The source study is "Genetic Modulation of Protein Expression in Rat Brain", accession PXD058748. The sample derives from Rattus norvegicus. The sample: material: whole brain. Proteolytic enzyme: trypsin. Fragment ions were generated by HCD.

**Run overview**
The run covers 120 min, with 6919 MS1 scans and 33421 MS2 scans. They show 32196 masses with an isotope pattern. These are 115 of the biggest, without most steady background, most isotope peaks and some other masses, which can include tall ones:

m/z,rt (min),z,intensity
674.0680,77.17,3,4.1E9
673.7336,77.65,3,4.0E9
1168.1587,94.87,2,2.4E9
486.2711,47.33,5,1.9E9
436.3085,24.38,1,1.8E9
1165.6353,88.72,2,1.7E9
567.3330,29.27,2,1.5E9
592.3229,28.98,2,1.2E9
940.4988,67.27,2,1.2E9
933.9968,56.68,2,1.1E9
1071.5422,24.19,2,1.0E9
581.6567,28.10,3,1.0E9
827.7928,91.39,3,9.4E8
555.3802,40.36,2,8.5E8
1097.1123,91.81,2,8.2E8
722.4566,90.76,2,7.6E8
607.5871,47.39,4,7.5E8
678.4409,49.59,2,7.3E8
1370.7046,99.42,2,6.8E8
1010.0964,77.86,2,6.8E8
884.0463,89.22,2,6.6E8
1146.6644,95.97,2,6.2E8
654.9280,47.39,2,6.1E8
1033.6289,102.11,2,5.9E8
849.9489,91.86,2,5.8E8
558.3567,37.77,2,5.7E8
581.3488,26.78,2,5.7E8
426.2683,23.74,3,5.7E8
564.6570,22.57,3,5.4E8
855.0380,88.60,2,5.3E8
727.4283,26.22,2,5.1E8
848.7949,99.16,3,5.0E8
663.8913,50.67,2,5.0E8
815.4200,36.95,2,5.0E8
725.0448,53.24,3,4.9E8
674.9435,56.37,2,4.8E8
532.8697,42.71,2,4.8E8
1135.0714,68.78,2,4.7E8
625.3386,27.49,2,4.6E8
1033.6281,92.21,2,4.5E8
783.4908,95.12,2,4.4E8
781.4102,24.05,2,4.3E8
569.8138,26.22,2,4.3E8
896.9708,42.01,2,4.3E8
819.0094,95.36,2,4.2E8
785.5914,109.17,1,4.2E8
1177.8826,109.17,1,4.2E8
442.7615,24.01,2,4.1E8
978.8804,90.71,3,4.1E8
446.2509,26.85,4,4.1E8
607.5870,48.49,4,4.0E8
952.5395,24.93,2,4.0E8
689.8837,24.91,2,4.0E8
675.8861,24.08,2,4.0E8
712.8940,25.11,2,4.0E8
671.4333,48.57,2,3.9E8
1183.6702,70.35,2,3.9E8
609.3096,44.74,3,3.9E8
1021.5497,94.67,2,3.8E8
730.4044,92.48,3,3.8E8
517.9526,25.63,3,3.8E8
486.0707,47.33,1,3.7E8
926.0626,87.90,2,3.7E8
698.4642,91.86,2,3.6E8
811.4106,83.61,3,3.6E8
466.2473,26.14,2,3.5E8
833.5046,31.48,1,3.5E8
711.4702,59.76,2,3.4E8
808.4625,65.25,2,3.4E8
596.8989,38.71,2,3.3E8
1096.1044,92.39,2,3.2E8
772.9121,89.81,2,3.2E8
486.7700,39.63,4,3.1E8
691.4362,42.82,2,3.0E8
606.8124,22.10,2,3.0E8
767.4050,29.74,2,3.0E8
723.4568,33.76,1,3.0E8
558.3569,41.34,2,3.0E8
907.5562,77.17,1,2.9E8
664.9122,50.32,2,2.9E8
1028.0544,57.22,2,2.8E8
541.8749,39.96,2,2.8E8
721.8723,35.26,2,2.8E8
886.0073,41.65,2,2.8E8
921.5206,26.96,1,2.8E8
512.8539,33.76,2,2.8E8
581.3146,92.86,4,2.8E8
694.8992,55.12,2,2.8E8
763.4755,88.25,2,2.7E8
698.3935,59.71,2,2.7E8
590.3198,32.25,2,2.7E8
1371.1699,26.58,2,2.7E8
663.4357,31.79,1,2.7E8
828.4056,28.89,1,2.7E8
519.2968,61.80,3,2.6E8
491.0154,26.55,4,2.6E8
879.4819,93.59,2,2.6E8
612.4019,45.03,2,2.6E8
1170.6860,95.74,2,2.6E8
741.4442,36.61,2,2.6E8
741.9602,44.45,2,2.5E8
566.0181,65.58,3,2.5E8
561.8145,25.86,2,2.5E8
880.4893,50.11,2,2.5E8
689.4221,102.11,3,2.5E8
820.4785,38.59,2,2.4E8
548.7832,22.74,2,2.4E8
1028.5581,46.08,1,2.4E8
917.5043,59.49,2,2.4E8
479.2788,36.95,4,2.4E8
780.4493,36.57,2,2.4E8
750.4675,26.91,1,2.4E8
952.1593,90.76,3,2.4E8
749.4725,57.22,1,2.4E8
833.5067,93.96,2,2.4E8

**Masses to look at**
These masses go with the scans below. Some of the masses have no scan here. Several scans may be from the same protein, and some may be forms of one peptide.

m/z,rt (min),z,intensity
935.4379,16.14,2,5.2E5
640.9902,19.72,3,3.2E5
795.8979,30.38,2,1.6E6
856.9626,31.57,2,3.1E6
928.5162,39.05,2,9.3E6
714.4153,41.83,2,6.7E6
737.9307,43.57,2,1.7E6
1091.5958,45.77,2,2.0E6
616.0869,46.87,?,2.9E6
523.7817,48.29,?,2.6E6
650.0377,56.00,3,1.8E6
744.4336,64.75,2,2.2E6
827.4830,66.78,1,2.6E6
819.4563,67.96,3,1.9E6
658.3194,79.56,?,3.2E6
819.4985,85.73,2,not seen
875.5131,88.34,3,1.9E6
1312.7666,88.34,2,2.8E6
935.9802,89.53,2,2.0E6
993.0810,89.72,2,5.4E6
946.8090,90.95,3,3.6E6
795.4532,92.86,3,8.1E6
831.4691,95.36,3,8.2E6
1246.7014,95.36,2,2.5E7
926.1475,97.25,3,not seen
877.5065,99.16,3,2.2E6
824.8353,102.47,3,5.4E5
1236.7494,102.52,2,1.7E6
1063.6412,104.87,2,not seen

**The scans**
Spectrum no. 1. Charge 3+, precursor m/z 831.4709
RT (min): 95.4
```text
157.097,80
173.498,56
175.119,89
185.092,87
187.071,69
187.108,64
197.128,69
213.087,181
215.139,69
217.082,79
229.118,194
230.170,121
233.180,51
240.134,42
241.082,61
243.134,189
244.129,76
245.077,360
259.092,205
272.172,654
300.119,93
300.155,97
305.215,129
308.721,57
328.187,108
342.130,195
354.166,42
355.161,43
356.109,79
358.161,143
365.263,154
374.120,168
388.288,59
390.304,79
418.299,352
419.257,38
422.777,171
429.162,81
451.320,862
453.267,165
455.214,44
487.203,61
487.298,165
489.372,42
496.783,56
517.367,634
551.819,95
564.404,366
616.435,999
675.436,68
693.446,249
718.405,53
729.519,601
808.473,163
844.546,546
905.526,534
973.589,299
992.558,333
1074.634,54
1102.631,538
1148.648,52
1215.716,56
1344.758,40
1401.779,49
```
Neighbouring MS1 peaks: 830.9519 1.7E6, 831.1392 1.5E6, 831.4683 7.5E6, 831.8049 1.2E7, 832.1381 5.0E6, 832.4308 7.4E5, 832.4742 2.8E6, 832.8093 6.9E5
Likeliest peptide: (tmtpro)-LVVLDEELEGVSPDELK(tmtpro) [0.99]
Assignments: 451.320 [y1]; 564.404 [y2]; 693.446 [y3]; 808.473 [y4]; 905.526 [y5]; 453.267 [y5^2]; 992.558 [y6]; 496.783 [y6^2]; 1148.648 [y8]; 418.299 [b1]; 517.367 [b2]; 616.435 [b3]; 729.519 [b4]; 844.546 [b5]; 973.589 [b6]; 1102.631 [b7]; 1215.716 [b8]; 1344.758 [b9]; 1401.779 [b10]; 675.436 [y3-18]; 390.304 [a1]; 489.372 [a2]; 1074.634 [a7]; 157.097 [internal-GV]; 185.092 [internal-SP]; 187.071 [internal-EG]; 187.108 [internal-VS]; 213.087 [internal-PD]; 215.139 [internal-EL-28]; 217.082 [internal-DE-28]; 229.118 [internal-LD]; 241.082 [internal-EE-18]; 243.134 [internal-EL]; 244.129 [internal-GVS]; 245.077 [internal-DE]; 259.092 [internal-EE]; 300.119 [internal-SPD]; 300.155 [internal-LEG]; 328.187 [internal-VLD]; 342.130 [internal-PDE]; 356.109 [internal-DEE-18]; 358.161 [internal-LDE]; 374.120 [internal-DEE]; 429.162 [internal-SPDE]; 455.214 [internal-PDEL]; 487.203 [internal-LDEE]; 305.215 [whole tag]

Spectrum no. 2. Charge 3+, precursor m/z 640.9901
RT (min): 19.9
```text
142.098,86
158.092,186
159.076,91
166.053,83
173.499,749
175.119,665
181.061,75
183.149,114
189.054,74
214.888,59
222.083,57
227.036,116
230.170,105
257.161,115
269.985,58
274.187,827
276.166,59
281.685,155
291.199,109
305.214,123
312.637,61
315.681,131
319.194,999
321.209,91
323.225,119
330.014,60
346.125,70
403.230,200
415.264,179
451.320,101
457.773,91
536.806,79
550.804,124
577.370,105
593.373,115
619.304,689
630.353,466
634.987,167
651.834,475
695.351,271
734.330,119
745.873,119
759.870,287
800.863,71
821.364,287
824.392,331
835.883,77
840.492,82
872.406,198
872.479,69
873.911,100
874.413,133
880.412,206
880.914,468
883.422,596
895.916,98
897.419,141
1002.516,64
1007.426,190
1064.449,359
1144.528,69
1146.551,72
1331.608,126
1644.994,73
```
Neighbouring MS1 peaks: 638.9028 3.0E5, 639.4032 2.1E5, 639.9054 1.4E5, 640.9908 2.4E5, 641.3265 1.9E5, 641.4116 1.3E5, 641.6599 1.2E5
Likeliest peptide: (tmtpro)-REGPIGGESDSEEVR [0.99]
Assignments: 175.119 [y1]; 274.187 [y2]; 403.230 [y3]; 619.304 [y5]; 734.330 [y6]; 821.364 [y7]; 1007.426 [y9]; 1064.449 [y10]; 1331.608 [y13]; 457.773 [b6^2]; 550.804 [b8^2]; 651.834 [b10^2]; 695.351 [b11^2]; 759.870 [b12^2]; 824.392 [b13^2]; 158.092 [y1-17]; 257.161 [y2-17]; 630.353 [b3-17]; 315.681 [b3-17^2]; 840.492 [b5-17]; 634.987 [precursor-18^3]; 346.125 [internal-SEE]; 305.214 [whole tag]

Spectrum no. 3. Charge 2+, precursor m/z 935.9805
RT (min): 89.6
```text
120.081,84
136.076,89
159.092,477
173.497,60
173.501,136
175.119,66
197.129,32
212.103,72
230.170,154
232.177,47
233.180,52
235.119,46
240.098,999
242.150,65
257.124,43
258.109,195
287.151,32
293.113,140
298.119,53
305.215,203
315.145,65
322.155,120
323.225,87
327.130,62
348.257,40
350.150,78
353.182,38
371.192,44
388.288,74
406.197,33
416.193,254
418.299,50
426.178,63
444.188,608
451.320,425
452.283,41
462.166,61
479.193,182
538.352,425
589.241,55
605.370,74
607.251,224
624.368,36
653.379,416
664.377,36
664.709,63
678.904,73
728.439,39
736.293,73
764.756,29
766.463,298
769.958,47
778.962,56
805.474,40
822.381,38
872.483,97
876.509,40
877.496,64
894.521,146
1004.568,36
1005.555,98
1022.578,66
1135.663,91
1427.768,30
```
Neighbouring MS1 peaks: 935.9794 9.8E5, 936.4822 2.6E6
Likeliest peptide: (ac)-SQWYELQQLDSK(tmtpro) [0.99]
Assignments: 451.320 [y1]; 538.352 [y2]; 653.379 [y3]; 766.463 [y4]; 894.521 [y5]; 1022.578 [y6]; 1135.663 [y7]; 1427.768 [y9]; 258.109 [b2]; 444.188 [b3]; 607.251 [b4]; 736.293 [b5]; 876.509 [y5-18]; 877.496 [y5-17]; 1004.568 [y6-18]; 1005.555 [y6-17]; 240.098 [b2-18]; 426.178 [b3-18]; 589.241 [b4-18]; 416.193 [a3]; 242.150 [internal-LQ]; 257.124 [internal-QQ]; 287.151 [internal-QW-28]; 293.113 [internal-YE]; 315.145 [internal-QW]; 322.155 [internal-WY-28]; 350.150 [internal-WY]; 353.182 [internal-ELQ-18]; 371.192 [internal-ELQ]; 406.197 [internal-YEL]; 479.193 [internal-WYE]; 136.076 [Y immonium]; 159.092 [W immonium]; 305.215 [whole tag]

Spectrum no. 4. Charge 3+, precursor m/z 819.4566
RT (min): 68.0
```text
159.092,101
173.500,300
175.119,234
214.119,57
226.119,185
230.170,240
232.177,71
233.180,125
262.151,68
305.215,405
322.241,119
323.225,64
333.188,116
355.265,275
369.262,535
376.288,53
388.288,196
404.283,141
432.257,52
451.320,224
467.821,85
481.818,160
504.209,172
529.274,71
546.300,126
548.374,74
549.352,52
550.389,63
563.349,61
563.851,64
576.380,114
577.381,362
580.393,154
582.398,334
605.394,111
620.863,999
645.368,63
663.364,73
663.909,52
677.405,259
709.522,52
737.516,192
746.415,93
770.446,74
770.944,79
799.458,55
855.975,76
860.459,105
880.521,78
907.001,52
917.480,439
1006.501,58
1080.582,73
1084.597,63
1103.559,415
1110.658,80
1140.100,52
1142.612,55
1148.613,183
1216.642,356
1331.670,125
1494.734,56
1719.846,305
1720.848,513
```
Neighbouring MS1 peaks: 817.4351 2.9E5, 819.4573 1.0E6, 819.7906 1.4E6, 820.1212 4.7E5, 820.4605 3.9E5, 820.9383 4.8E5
Likeliest peptide: (tmtpro)-K(tmtpro)PQYDIWGNTVNVASR [0.99]
Assignments: 175.119 [y1]; 262.151 [y2]; 333.188 [y3]; 432.257 [y4]; 546.300 [y5]; 645.368 [y6]; 746.415 [y7]; 860.459 [y8]; 917.480 [y9]; 1103.559 [y10]; 1216.642 [y11]; 1331.670 [y12]; 1494.734 [y13]; 1719.846 [y15]; 737.516 [b1]; 369.262 [b1^2]; 481.818 [b3^2]; 563.349 [b4^2]; 620.863 [b5^2]; 677.405 [b6^2]; 770.446 [b7^2]; 855.975 [b9^2]; 529.274 [y5-17]; 709.522 [a1]; 214.119 [internal-VN]; 226.119 [internal-PQ]; 504.209 [internal-PQYD]; 159.092 [W immonium]; 305.215 [whole tag]; 563.851 [b4^2 13C]; 770.944 [b7^2 13C]; 1720.848 [y15 13C]

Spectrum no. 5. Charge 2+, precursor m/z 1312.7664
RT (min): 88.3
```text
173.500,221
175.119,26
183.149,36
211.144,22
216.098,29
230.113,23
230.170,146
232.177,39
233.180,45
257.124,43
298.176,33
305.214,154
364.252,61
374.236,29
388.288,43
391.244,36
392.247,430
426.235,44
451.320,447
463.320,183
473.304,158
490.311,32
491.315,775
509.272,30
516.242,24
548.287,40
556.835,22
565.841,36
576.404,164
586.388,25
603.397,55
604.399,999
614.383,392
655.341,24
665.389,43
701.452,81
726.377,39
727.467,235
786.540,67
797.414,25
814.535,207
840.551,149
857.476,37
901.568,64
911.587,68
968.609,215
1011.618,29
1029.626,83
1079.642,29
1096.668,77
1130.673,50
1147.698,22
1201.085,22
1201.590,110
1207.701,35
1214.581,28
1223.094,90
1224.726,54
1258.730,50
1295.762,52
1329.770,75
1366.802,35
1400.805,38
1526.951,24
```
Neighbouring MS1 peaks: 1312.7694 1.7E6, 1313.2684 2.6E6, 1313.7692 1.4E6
Likeliest peptide: (tmtpro)-SVLPISQTQAAQQGALLYK(tmtpro) [0.99]
Assignments: 451.320 [y1]; 614.383 [y2]; 727.467 [y3]; 840.551 [y4]; 911.587 [y5]; 968.609 [y6]; 1096.668 [y7]; 1224.726 [y8]; 1295.762 [y9]; 1366.802 [y10]; 392.247 [b1]; 491.315 [b2]; 604.399 [b3]; 701.452 [b4]; 814.535 [b5]; 901.568 [b6]; 1029.626 [b7]; 1130.673 [b8]; 1258.730 [b9]; 1329.770 [b10]; 1400.805 [b11]; 1079.642 [y7-17]; 1207.701 [y8-17]; 473.304 [b2-18]; 586.388 [b3-18]; 1011.618 [b7-18]; 364.252 [a1]; 463.320 [a2]; 576.404 [a3]; 786.540 [a5]; 183.149 [internal-LP-28]; 211.144 [internal-LP]; 216.098 [internal-SQ]; 230.113 [internal-QT]; 257.124 [internal-QQ]; 298.176 [internal-PIS]; 426.235 [internal-PISQ]; 655.341 [internal-PISQTQ]; 305.214 [whole tag]

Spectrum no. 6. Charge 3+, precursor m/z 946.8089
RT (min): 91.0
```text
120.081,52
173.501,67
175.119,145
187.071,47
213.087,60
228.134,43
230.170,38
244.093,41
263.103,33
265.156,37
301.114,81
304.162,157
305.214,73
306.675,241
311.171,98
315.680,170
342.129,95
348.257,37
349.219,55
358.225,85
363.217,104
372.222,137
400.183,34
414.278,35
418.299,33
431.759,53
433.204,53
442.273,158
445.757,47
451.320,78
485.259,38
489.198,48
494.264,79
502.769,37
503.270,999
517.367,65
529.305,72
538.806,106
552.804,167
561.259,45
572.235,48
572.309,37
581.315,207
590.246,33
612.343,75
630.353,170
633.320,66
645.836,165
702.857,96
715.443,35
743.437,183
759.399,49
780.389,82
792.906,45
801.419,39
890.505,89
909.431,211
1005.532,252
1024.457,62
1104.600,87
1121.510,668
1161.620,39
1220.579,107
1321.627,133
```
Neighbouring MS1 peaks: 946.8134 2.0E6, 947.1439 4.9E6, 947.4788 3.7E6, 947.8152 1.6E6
Likeliest peptide: (tmtpro)-HSTIFDVGENLTVPDEFTVEER [0.99]
Assignments: 175.119 [y1]; 304.162 [y2]; 433.204 [y3]; 633.320 [y5]; 780.389 [y6]; 909.431 [y7]; 1024.457 [y8]; 1121.510 [y9]; 561.259 [y9^2]; 1220.579 [y10]; 1321.627 [y11]; 442.273 [b1]; 529.305 [b2]; 265.156 [b2^2]; 630.353 [b3]; 315.680 [b3^2]; 743.437 [b4]; 372.222 [b4^2]; 890.505 [b5]; 445.757 [b5^2]; 1005.532 [b6]; 503.270 [b6^2]; 1104.600 [b7]; 552.804 [b7^2]; 1161.620 [b8]; 581.315 [b8^2]; 645.836 [b9^2]; 702.857 [b10^2]; 759.399 [b11^2]; 612.343 [b3-18]; 306.675 [b3-18^2]; 363.217 [b4-18^2]; 494.264 [b6-18^2]; 572.309 [b8-18^2]; 414.278 [a1]; 715.443 [a4]; 187.071 [internal-GE]; 213.087 [internal-PD]; 228.134 [internal-NL]; 244.093 [internal-EN]; 263.103 [internal-FD]; 301.114 [internal-GEN]; 342.129 [internal-PDE]; 400.183 [internal-VGEN]; 489.198 [internal-PDEF]; 590.246 [internal-PDEFT]; 120.081 [F immonium]; 305.214 [whole tag]

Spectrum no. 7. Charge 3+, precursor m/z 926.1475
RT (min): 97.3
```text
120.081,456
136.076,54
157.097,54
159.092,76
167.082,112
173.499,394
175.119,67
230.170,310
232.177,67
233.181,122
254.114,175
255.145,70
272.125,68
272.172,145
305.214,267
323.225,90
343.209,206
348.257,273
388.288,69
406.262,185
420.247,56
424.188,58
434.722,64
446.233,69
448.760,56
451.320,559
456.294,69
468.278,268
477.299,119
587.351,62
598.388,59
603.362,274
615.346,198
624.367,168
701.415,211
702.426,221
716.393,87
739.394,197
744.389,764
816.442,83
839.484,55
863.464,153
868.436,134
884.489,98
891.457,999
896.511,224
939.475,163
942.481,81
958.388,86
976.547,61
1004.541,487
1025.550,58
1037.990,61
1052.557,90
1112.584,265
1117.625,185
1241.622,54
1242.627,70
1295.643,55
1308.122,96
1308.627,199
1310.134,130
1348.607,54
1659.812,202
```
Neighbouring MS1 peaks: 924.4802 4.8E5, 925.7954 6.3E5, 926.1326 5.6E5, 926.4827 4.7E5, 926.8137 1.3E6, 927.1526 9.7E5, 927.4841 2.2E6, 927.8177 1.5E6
Likeliest peptide: (tmtpro)-YFEFLLPSSFESEGHVFIAPR [0.99]
Assignments: 175.119 [y1]; 272.172 [y2]; 343.209 [y3]; 456.294 [y4]; 603.362 [y5]; 702.426 [y6]; 839.484 [y7]; 420.247 [y7^2]; 896.511 [y8]; 448.760 [y8^2]; 1025.550 [y9]; 1112.584 [y10]; 1241.622 [y11]; 1659.812 [y15]; 468.278 [b1]; 615.346 [b2]; 744.389 [b3]; 891.457 [b4]; 1004.541 [b5]; 1117.625 [b6]; 255.145 [y2-17]; 587.351 [a2]; 716.393 [a3]; 863.464 [a4]; 976.547 [a5]; 254.114 [internal-PSS-18]; 272.125 [internal-PSS]; 424.188 [internal-FEF]; 120.081 [F immonium]; 136.076 [Y immonium]; 305.214 [whole tag]; 1242.627 [y11 13C]

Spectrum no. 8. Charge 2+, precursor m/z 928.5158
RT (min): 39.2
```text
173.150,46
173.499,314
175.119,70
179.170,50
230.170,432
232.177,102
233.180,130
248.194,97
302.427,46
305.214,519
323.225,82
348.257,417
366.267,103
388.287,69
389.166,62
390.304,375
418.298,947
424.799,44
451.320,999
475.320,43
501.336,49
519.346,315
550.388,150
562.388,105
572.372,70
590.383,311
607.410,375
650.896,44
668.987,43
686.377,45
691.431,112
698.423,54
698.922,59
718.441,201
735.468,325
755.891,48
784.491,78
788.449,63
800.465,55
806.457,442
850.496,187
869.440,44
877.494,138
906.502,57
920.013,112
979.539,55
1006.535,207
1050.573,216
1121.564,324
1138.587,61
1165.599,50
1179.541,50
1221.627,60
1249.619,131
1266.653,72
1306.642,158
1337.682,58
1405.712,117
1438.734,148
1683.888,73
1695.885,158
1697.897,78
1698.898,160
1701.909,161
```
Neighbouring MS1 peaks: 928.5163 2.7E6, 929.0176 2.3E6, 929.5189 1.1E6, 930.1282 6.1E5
Likeliest peptide: (tmtpro)-ITATDAEDQGVK(tmtpro) [0.99]
Assignments: 451.320 [y1]; 550.388 [y2]; 607.410 [y3]; 735.468 [y4]; 850.496 [y5]; 979.539 [y6]; 1050.573 [y7]; 1165.599 [y8]; 1266.653 [y9]; 1337.682 [y10]; 1438.734 [y11]; 418.298 [b1]; 519.346 [b2]; 590.383 [b3]; 691.431 [b4]; 806.457 [b5]; 877.494 [b6]; 1006.535 [b7]; 1121.564 [b8]; 1249.619 [b9]; 1306.642 [b10]; 1405.712 [b11]; 718.441 [y4-17]; 501.336 [b2-18]; 572.372 [b3-18]; 788.449 [b5-18]; 390.304 [a1]; 562.388 [a3]; 1221.627 [a9]; 389.166 [internal-TATD]; 305.214 [whole tag]

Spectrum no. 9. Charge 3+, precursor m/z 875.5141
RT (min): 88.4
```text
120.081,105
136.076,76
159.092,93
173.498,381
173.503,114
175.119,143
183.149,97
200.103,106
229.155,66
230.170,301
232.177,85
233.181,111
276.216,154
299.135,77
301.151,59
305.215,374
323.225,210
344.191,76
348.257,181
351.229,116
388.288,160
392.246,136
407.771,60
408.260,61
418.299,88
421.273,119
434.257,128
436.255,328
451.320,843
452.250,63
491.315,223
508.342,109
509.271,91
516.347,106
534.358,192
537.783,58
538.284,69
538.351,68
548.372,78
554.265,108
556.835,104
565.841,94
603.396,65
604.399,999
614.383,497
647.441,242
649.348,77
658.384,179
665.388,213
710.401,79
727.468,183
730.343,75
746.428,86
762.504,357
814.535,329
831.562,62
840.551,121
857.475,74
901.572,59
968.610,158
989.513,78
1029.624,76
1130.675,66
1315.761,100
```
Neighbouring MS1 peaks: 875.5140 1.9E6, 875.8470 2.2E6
The same neutral mass as scan 5, at another charge and at about the same time. The peaks in common include scan 5's b6, b7, b8, y1, y2, y3, y4 and y6.
Likeliest peptide: (tmtpro)-SVLPISQTQAAQQGALLYK(tmtpro) [0.99]
Assignments: 451.320 [y1]; 614.383 [y2]; 727.468 [y3]; 840.551 [y4]; 968.610 [y6]; 392.246 [b1]; 491.315 [b2]; 604.399 [b3]; 814.535 [b5]; 901.572 [b6]; 1029.624 [b7]; 1130.675 [b8]; 301.151 [internal-TQA]; 136.076 [Y immonium]; 305.215 [whole tag]

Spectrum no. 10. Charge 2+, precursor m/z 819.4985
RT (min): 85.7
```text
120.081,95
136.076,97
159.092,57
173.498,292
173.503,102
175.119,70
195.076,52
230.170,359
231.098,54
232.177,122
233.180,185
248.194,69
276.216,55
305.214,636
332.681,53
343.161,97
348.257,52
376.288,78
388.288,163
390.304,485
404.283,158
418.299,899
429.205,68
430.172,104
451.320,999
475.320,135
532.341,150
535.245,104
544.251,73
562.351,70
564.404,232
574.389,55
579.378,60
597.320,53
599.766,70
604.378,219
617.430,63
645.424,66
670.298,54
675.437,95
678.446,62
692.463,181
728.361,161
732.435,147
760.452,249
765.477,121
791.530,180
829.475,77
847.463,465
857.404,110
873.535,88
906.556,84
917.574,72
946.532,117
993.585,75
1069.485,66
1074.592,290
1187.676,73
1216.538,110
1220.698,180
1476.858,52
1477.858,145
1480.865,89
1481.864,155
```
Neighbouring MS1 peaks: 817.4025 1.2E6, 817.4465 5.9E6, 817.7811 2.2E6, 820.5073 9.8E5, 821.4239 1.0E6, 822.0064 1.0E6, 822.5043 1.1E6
Likeliest peptide: (tmtpro)-IWQDVQLK(tmtpro) [0.99]
Assignments: 451.320 [y1]; 564.404 [y2]; 692.463 [y3]; 791.530 [y4]; 906.556 [y5]; 1220.698 [y7]; 418.299 [b1]; 604.378 [b2]; 732.435 [b3]; 847.463 [b4]; 946.532 [b5]; 1074.592 [b6]; 1187.676 [b7]; 675.437 [y3-17]; 390.304 [a1]; 343.161 [internal-QDV]; 430.172 [internal-WQD]; 159.092 [W immonium]; 305.214 [whole tag]

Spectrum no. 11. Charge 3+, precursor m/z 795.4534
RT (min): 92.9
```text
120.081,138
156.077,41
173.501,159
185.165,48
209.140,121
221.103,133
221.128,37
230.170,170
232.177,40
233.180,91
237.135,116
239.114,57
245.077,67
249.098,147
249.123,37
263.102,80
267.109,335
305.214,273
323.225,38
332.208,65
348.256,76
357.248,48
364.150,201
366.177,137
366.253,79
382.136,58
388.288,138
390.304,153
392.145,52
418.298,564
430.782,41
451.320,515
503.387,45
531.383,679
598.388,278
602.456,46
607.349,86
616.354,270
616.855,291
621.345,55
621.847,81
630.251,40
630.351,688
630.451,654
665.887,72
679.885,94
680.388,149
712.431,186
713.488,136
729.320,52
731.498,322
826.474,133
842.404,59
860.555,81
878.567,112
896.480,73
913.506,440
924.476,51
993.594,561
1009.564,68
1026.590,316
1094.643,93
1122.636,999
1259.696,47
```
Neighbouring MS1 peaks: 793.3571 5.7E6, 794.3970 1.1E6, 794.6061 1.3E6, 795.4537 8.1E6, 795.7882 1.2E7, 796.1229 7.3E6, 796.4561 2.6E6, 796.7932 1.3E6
Likeliest peptide: (tmtpro)-LIVTFDEHVISNNFK(tmtpro) [0.99]
Assignments: 451.320 [y1]; 598.388 [y2]; 712.431 [y3]; 826.474 [y4]; 913.506 [y5]; 1026.590 [y6]; 418.298 [b1]; 531.383 [b2]; 630.451 [b3]; 731.498 [b4]; 878.567 [b5]; 993.594 [b6]; 1122.636 [b7]; 1259.696 [b8]; 630.351 [b8^2]; 679.885 [b9^2]; 896.480 [y5-17]; 1009.564 [y6-17]; 713.488 [b4-18]; 860.555 [b5-18]; 621.345 [b8-18^2]; 390.304 [a1]; 503.387 [a2]; 602.456 [a3]; 1094.643 [a7]; 209.140 [internal-HV-28]; 221.128 [internal-TF-28]; 237.135 [internal-HV]; 239.114 [internal-EH-28]; 245.077 [internal-DE]; 249.098 [internal-EH-18]; 249.123 [internal-TF]; 263.102 [internal-FD]; 267.109 [internal-EH]; 364.150 [internal-TFD]; 366.177 [internal-EHV]; 382.136 [internal-DEH]; 392.145 [internal-FDE]; 120.081 [F immonium]; 305.214 [whole tag]; 621.847 [b8-18^2 13C]; 680.388 [b9^2 13C]

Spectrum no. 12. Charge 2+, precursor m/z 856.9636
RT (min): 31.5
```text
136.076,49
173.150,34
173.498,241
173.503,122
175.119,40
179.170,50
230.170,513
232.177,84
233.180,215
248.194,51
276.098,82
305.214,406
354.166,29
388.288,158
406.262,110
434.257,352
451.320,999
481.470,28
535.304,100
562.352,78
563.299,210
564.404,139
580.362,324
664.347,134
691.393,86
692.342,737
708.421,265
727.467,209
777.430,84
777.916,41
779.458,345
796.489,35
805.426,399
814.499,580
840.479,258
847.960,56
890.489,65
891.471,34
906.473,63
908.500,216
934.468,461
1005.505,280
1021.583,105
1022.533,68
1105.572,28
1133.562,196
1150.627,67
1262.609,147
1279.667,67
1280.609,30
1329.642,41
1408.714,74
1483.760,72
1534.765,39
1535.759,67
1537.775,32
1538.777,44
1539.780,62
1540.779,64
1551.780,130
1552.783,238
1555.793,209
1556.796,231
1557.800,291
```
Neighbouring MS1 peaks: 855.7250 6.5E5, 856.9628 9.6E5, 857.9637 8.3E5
Likeliest peptide: (tmtpro)-EEEIEAQEK(tmtpro) [0.99]
Assignments: 451.320 [y1]; 580.362 [y2]; 708.421 [y3]; 779.458 [y4]; 908.500 [y5]; 1021.583 [y6]; 1150.627 [y7]; 1279.667 [y8]; 434.257 [b1]; 563.299 [b2]; 692.342 [b3]; 805.426 [b4]; 934.468 [b5]; 1005.505 [b6]; 1133.562 [b7]; 1262.609 [b8]; 562.352 [y2-18]; 691.393 [y3-17]; 890.489 [y5-18]; 891.471 [y5-17]; 406.262 [a1]; 535.304 [a2]; 664.347 [a3]; 777.430 [a4]; 906.473 [a5]; 1105.572 [a7]; 847.960 [precursor-18^2]; 305.214 [whole tag]

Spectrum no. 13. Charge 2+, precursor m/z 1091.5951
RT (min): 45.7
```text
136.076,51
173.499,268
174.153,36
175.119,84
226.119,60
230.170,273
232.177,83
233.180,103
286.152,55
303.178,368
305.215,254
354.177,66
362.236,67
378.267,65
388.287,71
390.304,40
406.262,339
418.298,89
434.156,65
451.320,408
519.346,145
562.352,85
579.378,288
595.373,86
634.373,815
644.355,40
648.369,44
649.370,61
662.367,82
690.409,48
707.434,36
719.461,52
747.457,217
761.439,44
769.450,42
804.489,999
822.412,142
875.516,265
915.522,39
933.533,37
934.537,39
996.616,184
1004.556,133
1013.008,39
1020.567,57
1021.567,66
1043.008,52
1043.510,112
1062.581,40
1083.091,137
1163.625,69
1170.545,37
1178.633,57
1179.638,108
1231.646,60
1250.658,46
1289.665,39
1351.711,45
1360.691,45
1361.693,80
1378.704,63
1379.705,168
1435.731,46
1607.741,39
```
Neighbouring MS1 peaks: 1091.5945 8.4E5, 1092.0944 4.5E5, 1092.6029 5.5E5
Likeliest peptide: (tmtpro)-TLDLQEGTSEPQQK(tmtpro) [0.99]
Assignments: 451.320 [y1]; 579.378 [y2]; 707.434 [y3]; 804.489 [y4]; 933.533 [y5]; 1020.567 [y6]; 1178.633 [y8]; 1435.731 [y10]; 406.262 [b1]; 519.346 [b2]; 634.373 [b3]; 747.457 [b4]; 875.516 [b5]; 1004.556 [b6]; 1378.704 [b10]; 562.352 [y2-17]; 690.409 [y3-17]; 915.522 [y5-18]; 1289.665 [y9-18]; 1231.646 [b9-18]; 1360.691 [b10-18]; 378.267 [a1]; 719.461 [a4]; 1083.091 [precursor-17^2]; 226.119 [internal-PQ]; 354.177 [internal-PQQ]; 305.215 [whole tag]; 934.537 [y5 13C]; 1021.567 [y6 13C]

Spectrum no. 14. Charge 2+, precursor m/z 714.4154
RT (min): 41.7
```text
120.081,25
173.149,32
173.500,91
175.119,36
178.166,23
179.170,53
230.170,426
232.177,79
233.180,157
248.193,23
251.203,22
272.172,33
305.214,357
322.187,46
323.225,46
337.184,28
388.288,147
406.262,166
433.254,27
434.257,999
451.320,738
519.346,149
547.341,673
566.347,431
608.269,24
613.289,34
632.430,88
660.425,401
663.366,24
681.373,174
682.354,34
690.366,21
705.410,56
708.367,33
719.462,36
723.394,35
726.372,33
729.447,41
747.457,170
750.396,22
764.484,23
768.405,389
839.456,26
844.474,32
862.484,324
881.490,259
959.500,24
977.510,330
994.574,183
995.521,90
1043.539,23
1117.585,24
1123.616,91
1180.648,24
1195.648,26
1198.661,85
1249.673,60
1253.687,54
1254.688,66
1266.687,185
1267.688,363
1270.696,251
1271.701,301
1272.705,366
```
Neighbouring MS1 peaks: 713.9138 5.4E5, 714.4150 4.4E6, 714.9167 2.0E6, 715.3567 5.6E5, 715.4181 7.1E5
Likeliest peptide: (tmtpro)-EILSDDK(tmtpro) [0.99]
Assignments: 451.320 [y1]; 566.347 [y2]; 681.373 [y3]; 768.405 [y4]; 881.490 [y5]; 994.574 [y6]; 434.257 [b1]; 547.341 [b2]; 660.425 [b3]; 747.457 [b4]; 862.484 [b5]; 977.510 [b6]; 663.366 [y3-18]; 750.396 [y4-18]; 729.447 [b4-18]; 844.474 [b5-18]; 959.500 [b6-18]; 406.262 [a1]; 519.346 [a2]; 632.430 [a3]; 719.462 [a4]; 705.410 [precursor-18^2]; 305.214 [whole tag]

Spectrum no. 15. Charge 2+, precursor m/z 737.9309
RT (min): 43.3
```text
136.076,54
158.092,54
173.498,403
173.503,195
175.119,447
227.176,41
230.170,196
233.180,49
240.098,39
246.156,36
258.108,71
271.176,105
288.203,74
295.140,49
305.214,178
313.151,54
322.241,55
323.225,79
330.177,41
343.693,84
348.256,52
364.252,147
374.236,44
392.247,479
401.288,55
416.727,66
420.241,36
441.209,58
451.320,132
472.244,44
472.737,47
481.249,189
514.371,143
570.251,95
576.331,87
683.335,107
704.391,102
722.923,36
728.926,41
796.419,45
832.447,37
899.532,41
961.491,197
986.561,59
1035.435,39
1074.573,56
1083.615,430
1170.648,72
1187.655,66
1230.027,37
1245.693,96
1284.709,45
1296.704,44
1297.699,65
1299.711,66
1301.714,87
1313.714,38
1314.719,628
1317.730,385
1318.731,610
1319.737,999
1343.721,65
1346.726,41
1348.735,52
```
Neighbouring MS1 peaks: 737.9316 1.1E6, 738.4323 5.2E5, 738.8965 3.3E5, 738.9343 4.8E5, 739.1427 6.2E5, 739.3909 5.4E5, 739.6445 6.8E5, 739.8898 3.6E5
Likeliest peptide: (tmtpro)-SPSQQEILLR [0.99]
Assignments: 175.119 [y1]; 288.203 [y2]; 401.288 [y3]; 514.371 [y4]; 899.532 [y7]; 986.561 [y8]; 1083.615 [y9]; 392.247 [b1]; 576.331 [b3]; 704.391 [b4]; 832.447 [b5]; 961.491 [b6]; 1074.573 [b7]; 1187.655 [b8]; 158.092 [y1-17]; 271.176 [y2-17]; 364.252 [a1]; 728.926 [precursor-18^2]; 295.140 [internal-PSQ-18]; 313.151 [internal-PSQ]; 441.209 [internal-PSQQ]; 570.251 [internal-PSQQE]; 683.335 [internal-PSQQEI]; 305.214 [whole tag]

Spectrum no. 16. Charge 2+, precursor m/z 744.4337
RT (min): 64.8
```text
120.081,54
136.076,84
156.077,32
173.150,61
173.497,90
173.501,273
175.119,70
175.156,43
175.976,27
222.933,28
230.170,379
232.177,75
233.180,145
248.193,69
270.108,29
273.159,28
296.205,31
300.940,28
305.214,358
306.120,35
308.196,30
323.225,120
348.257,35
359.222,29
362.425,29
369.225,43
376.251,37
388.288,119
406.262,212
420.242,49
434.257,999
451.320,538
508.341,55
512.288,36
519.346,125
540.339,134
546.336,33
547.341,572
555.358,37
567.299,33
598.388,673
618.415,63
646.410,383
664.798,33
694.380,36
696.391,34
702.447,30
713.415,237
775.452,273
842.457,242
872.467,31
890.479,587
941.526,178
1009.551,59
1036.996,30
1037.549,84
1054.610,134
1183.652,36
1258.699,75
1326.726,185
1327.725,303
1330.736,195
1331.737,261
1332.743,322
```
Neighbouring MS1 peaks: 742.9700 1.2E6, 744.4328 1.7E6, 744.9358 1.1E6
Likeliest peptide: (tmtpro)-EIVEDFK(tmtpro) [0.99]
Assignments: 451.320 [y1]; 598.388 [y2]; 713.415 [y3]; 842.457 [y4]; 941.526 [y5]; 1054.610 [y6]; 434.257 [b1]; 547.341 [b2]; 646.410 [b3]; 775.452 [b4]; 890.479 [b5]; 1037.549 [b6]; 696.391 [y3-17]; 872.467 [b5-18]; 406.262 [a1]; 519.346 [a2]; 618.415 [a3]; 1009.551 [a6]; 120.081 [F immonium]; 305.214 [whole tag]

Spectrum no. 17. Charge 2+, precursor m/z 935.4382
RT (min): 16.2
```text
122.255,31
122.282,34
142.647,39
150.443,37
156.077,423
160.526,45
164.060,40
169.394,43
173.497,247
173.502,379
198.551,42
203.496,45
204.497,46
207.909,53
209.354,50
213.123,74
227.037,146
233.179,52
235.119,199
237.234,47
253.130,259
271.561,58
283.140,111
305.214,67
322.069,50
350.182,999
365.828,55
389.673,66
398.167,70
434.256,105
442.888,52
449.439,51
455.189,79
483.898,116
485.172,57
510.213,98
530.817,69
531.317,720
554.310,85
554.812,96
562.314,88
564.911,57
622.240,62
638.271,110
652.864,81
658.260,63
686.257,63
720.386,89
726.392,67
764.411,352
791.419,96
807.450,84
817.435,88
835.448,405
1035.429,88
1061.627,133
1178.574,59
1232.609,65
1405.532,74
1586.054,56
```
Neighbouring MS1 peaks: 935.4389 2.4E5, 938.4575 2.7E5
Likeliest peptide: (tmtpro)-EQTTAPGQDGAC(cam)PPH [0.99]
Assignments: 156.077 [y1]; 253.130 [y2]; 350.182 [y3]; 510.213 [y4]; 638.271 [y6]; 1035.429 [y10]; 434.256 [b1]; 562.314 [b2]; 764.411 [b4]; 835.448 [b5]; 1232.609 [b9]; 235.119 [y2-18]; 817.435 [b5-18]; 807.450 [a5]; 283.140 [internal-PGQ]; 398.167 [internal-PGQD]; 455.189 [internal-PGQDG]; 305.214 [whole tag]

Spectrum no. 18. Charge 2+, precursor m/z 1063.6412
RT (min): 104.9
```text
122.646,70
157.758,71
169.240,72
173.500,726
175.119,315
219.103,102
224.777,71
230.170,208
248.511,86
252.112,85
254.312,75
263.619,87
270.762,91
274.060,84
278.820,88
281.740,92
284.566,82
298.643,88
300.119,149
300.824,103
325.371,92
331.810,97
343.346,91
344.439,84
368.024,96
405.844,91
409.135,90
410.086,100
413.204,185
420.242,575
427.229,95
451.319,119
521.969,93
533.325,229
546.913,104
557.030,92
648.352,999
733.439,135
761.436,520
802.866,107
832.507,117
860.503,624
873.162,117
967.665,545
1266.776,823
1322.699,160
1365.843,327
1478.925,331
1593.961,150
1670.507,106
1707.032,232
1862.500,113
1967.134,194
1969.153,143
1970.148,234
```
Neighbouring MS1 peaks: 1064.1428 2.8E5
Likeliest peptide: (tmtpro)-DLDIVPSDIIAGLVLLR [0.90]
Assignments: 175.119 [y1]; 967.665 [y9]; 1266.776 [y12]; 1365.843 [y13]; 1478.925 [y14]; 1593.961 [y15]; 1707.032 [y16]; 420.242 [b1]; 533.325 [b2]; 648.352 [b3]; 761.436 [b4]; 860.503 [b5]; 733.439 [a4]; 832.507 [a5]; 300.119 [internal-PSD]; 413.204 [internal-PSDI]

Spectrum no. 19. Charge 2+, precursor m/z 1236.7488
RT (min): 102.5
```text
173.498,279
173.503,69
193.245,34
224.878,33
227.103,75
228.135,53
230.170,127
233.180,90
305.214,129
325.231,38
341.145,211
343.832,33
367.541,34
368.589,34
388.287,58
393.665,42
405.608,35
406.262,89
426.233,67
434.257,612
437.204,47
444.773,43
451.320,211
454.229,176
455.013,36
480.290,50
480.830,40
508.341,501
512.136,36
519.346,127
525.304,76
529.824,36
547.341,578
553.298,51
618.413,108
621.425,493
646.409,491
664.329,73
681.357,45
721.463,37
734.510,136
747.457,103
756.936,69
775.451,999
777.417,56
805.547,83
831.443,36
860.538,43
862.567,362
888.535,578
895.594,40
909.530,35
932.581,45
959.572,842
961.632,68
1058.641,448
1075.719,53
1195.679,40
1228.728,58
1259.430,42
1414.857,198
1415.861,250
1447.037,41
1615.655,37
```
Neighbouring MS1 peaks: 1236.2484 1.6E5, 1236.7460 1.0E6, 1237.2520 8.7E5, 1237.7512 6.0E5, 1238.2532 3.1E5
Likeliest peptide: (tmtpro)-ELVEIAVPENLVGAILGK(tmtpro) [0.99]
Assignments: 451.320 [y1]; 508.341 [y2]; 621.425 [y3]; 734.510 [y4]; 805.547 [y5]; 862.567 [y6]; 961.632 [y7]; 1414.857 [y11]; 434.257 [b1]; 547.341 [b2]; 646.409 [b3]; 775.451 [b4]; 888.535 [b5]; 959.572 [b6]; 1058.641 [b7]; 406.262 [a1]; 519.346 [a2]; 618.413 [a3]; 747.457 [a4]; 860.538 [a5]; 227.103 [internal-PE]; 228.135 [internal-NL]; 341.145 [internal-PEN]; 454.229 [internal-PENL]; 553.298 [internal-PENLV]; 305.214 [whole tag]; 1415.861 [y11 13C]

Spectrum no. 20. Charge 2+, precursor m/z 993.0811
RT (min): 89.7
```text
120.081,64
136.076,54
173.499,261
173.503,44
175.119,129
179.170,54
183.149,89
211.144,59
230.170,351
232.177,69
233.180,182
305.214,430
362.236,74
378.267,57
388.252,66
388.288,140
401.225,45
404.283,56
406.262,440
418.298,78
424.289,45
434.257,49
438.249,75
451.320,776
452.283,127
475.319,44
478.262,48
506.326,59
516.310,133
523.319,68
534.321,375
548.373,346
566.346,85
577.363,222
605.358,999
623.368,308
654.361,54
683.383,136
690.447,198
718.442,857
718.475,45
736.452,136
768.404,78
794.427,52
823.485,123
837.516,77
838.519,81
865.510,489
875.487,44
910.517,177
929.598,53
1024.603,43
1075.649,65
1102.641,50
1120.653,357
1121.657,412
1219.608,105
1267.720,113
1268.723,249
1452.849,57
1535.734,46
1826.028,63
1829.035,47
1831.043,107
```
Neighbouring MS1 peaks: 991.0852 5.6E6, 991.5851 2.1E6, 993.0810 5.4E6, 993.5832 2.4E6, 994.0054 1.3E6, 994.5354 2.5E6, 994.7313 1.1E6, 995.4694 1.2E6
Likeliest peptide: (tmtpro)-TQAIFPISSLGDK(tmtpro) [0.99]
Assignments: 451.320 [y1]; 566.346 [y2]; 623.368 [y3]; 736.452 [y4]; 823.485 [y5]; 910.517 [y6]; 1120.653 [y8]; 1267.720 [y9]; 406.262 [b1]; 534.321 [b2]; 605.358 [b3]; 718.442 [b4]; 865.510 [b5]; 1075.649 [b7]; 1102.641 [y8-18]; 516.310 [b2-18]; 378.267 [a1]; 506.326 [a2]; 577.363 [a3]; 690.447 [a4]; 837.516 [a5]; 183.149 [internal-PI-28]; 211.144 [internal-PI]; 120.081 [F immonium]; 305.214 [whole tag]; 838.519 [a5 13C]; 1121.657 [y8 13C]

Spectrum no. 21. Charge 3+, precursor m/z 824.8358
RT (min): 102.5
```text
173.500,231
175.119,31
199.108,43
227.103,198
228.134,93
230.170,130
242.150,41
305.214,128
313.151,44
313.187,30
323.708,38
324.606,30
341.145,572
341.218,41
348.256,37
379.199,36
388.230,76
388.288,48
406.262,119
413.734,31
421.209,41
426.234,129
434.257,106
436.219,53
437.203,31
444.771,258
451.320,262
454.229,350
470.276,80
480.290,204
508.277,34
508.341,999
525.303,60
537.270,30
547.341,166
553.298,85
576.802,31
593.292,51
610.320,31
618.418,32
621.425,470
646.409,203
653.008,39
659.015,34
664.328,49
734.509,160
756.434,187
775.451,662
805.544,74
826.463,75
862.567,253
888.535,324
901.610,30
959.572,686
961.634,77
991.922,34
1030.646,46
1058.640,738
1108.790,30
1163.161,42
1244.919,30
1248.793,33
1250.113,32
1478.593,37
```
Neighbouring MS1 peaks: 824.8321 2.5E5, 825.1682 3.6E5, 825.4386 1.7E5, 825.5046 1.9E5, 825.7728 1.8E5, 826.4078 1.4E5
Same neutral mass as scan 19, in a different charge state and at about the same time. Shared peaks include that scan's b7, y1, y2, y3, y4, y5, y6 and y7.
Likeliest peptide: (tmtpro)-ELVEIAVPENLVGAILGK(tmtpro) [0.99]
Assignments: 451.320 [y1]; 508.341 [y2]; 621.425 [y3]; 734.509 [y4]; 805.544 [y5]; 862.567 [y6]; 961.634 [y7]; 434.257 [b1]; 547.341 [b2]; 646.409 [b3]; 775.451 [b4]; 888.535 [b5]; 959.572 [b6]; 1058.640 [b7]; 406.262 [a1]; 618.418 [a3]; 1030.646 [a7]; 199.108 [internal-PE-28]; 227.103 [internal-PE]; 228.134 [internal-NL]; 242.150 [internal-GAI]; 341.145 [internal-PEN]; 341.218 [internal-LVGA]; 454.229 [internal-PENL]; 553.298 [internal-PENLV]; 610.320 [internal-PENLVG]; 305.214 [whole tag]

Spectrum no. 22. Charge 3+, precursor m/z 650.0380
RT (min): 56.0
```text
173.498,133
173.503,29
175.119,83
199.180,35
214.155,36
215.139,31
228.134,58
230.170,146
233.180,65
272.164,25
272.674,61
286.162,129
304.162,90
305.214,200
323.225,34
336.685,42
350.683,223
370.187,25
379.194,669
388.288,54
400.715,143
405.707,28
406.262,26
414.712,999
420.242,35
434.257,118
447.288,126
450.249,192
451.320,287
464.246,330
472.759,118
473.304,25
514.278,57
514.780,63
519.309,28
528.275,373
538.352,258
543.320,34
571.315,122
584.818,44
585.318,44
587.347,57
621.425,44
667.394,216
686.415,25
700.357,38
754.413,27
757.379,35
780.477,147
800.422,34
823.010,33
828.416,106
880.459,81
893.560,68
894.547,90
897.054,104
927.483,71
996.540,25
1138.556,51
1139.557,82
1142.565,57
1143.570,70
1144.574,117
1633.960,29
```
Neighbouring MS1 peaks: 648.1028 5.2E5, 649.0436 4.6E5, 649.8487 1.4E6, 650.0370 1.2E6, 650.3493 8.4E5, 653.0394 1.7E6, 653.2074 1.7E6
Likeliest peptide: (tmtpro)-EHEGAVQLLESK(tmtpro) [0.99]
Assignments: 451.320 [y1]; 538.352 [y2]; 667.394 [y3]; 780.477 [y4]; 893.560 [y5]; 447.288 [y5^2]; 434.257 [b1]; 571.315 [b2]; 286.162 [b2^2]; 700.357 [b3]; 350.683 [b3^2]; 757.379 [b4]; 379.194 [b4^2]; 828.416 [b5]; 414.712 [b5^2]; 927.483 [b6]; 464.246 [b6^2]; 528.275 [b7^2]; 584.818 [b8^2]; 370.187 [b4-18^2]; 405.707 [b5-18^2]; 406.262 [a1]; 543.320 [a2]; 800.422 [a5]; 228.134 [internal-VQ]; 305.214 [whole tag]; 585.318 [b8^2 13C]

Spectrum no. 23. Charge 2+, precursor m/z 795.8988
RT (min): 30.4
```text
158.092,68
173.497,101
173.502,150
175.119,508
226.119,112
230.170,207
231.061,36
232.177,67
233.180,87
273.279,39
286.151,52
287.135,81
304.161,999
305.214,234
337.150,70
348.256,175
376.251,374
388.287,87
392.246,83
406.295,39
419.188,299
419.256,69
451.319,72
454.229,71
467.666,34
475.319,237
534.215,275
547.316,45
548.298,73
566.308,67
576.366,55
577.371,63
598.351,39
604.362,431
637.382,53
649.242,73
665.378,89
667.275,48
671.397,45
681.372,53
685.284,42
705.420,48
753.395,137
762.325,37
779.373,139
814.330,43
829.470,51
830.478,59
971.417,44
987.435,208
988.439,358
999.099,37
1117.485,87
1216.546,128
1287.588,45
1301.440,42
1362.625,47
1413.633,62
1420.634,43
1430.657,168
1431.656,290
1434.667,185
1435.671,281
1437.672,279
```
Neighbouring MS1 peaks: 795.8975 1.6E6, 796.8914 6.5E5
Likeliest peptide: (tmtpro)-AVEPQLDDDER [0.99]
Assignments: 175.119 [y1]; 304.161 [y2]; 419.188 [y3]; 534.215 [y4]; 649.242 [y5]; 762.325 [y6]; 987.435 [y8]; 376.251 [b1]; 475.319 [b2]; 604.362 [b3]; 829.470 [b5]; 158.092 [y1-17]; 286.151 [y2-18]; 287.135 [y2-17]; 348.256 [a1]; 576.366 [a3]; 226.119 [internal-PQ]; 231.061 [internal-DD]; 454.229 [internal-VEPQ]; 305.214 [whole tag]

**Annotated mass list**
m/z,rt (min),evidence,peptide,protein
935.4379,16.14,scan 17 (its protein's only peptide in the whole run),(tmtpro)-EQTTAPGQDGAC(cam)PPH,Zng1 (rests on one peptide)
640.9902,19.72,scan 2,(tmtpro)-REGPIGGESDSEEVR,Mtcl3
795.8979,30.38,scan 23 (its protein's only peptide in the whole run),(tmtpro)-AVEPQLDDDER,Pltp (rests on one peptide)
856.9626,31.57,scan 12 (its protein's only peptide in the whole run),(tmtpro)-EEEIEAQEK(tmtpro),Dnajc8 (rests on one peptide)
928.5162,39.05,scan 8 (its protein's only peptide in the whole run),(tmtpro)-ITATDAEDQGVK(tmtpro),Ranbp3 (rests on one peptide)
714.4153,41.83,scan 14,(tmtpro)-EILSDDK(tmtpro),Clasp1
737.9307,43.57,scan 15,(tmtpro)-SPSQQEILLR,Dagla
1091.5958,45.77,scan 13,(tmtpro)-TLDLQEGTSEPQQK(tmtpro),Sparcl1
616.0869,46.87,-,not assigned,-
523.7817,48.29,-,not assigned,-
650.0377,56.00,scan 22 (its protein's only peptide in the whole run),(tmtpro)-EHEGAVQLLESK(tmtpro),a variant or close relative of Rimbp2 (rests on one peptide)
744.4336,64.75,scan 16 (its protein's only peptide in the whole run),(tmtpro)-EIVEDFK(tmtpro),Atp8a2 (rests on one peptide)
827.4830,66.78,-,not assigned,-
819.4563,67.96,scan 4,(tmtpro)-K(tmtpro)PQYDIWGNTVNVASR,Adcy2 (or a close relative)
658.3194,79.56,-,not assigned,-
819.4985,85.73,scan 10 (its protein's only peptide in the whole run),(tmtpro)-IWQDVQLK(tmtpro),Vps50 (rests on one peptide)
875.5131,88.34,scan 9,(tmtpro)-SVLPISQTQAAQQGALLYK(tmtpro),Epb42
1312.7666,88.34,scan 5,(tmtpro)-SVLPISQTQAAQQGALLYK(tmtpro),Epb42
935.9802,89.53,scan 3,(ac)-SQWYELQQLDSK(tmtpro),Stat1
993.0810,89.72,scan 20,(tmtpro)-TQAIFPISSLGDK(tmtpro),Epb42
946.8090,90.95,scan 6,(tmtpro)-HSTIFDVGENLTVPDEFTVEER,Slc25a25
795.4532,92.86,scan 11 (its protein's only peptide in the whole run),(tmtpro)-LIVTFDEHVISNNFK(tmtpro),Rap1gap (rests on one peptide)
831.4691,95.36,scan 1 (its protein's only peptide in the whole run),(tmtpro)-LVVLDEELEGVSPDELK(tmtpro),Gmfb (rests on one peptide)
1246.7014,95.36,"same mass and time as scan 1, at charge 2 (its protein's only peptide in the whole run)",(tmtpro)-LVVLDEELEGVSPDELK(tmtpro),Gmfb (rests on one peptide)
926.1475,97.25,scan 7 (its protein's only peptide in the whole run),(tmtpro)-YFEFLLPSSFESEGHVFIAPR,Cacna2d2 (rests on one peptide)
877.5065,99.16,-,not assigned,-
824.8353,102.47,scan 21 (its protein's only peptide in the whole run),(tmtpro)-ELVEIAVPENLVGAILGK(tmtpro),Nova2 (rests on one peptide)
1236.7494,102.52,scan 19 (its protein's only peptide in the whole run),(tmtpro)-ELVEIAVPENLVGAILGK(tmtpro),Nova2 (rests on one peptide)
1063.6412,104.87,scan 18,(tmtpro)-DLDIVPSDIIAGLVLLR,Dagla

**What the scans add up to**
- Scans 5, 9 and 20: 2 peptides of Protein 4.2 (Epb42, A6HPL9). These scans cover residues 75-87 and 226-244 of its 689 residues.
- Scans 15 and 18: 2 peptides of Diacylglycerol lipase-alpha (Dagla, Q5YLM1). These scans cover residues 228-244 and 954-963 of its 1044 residues.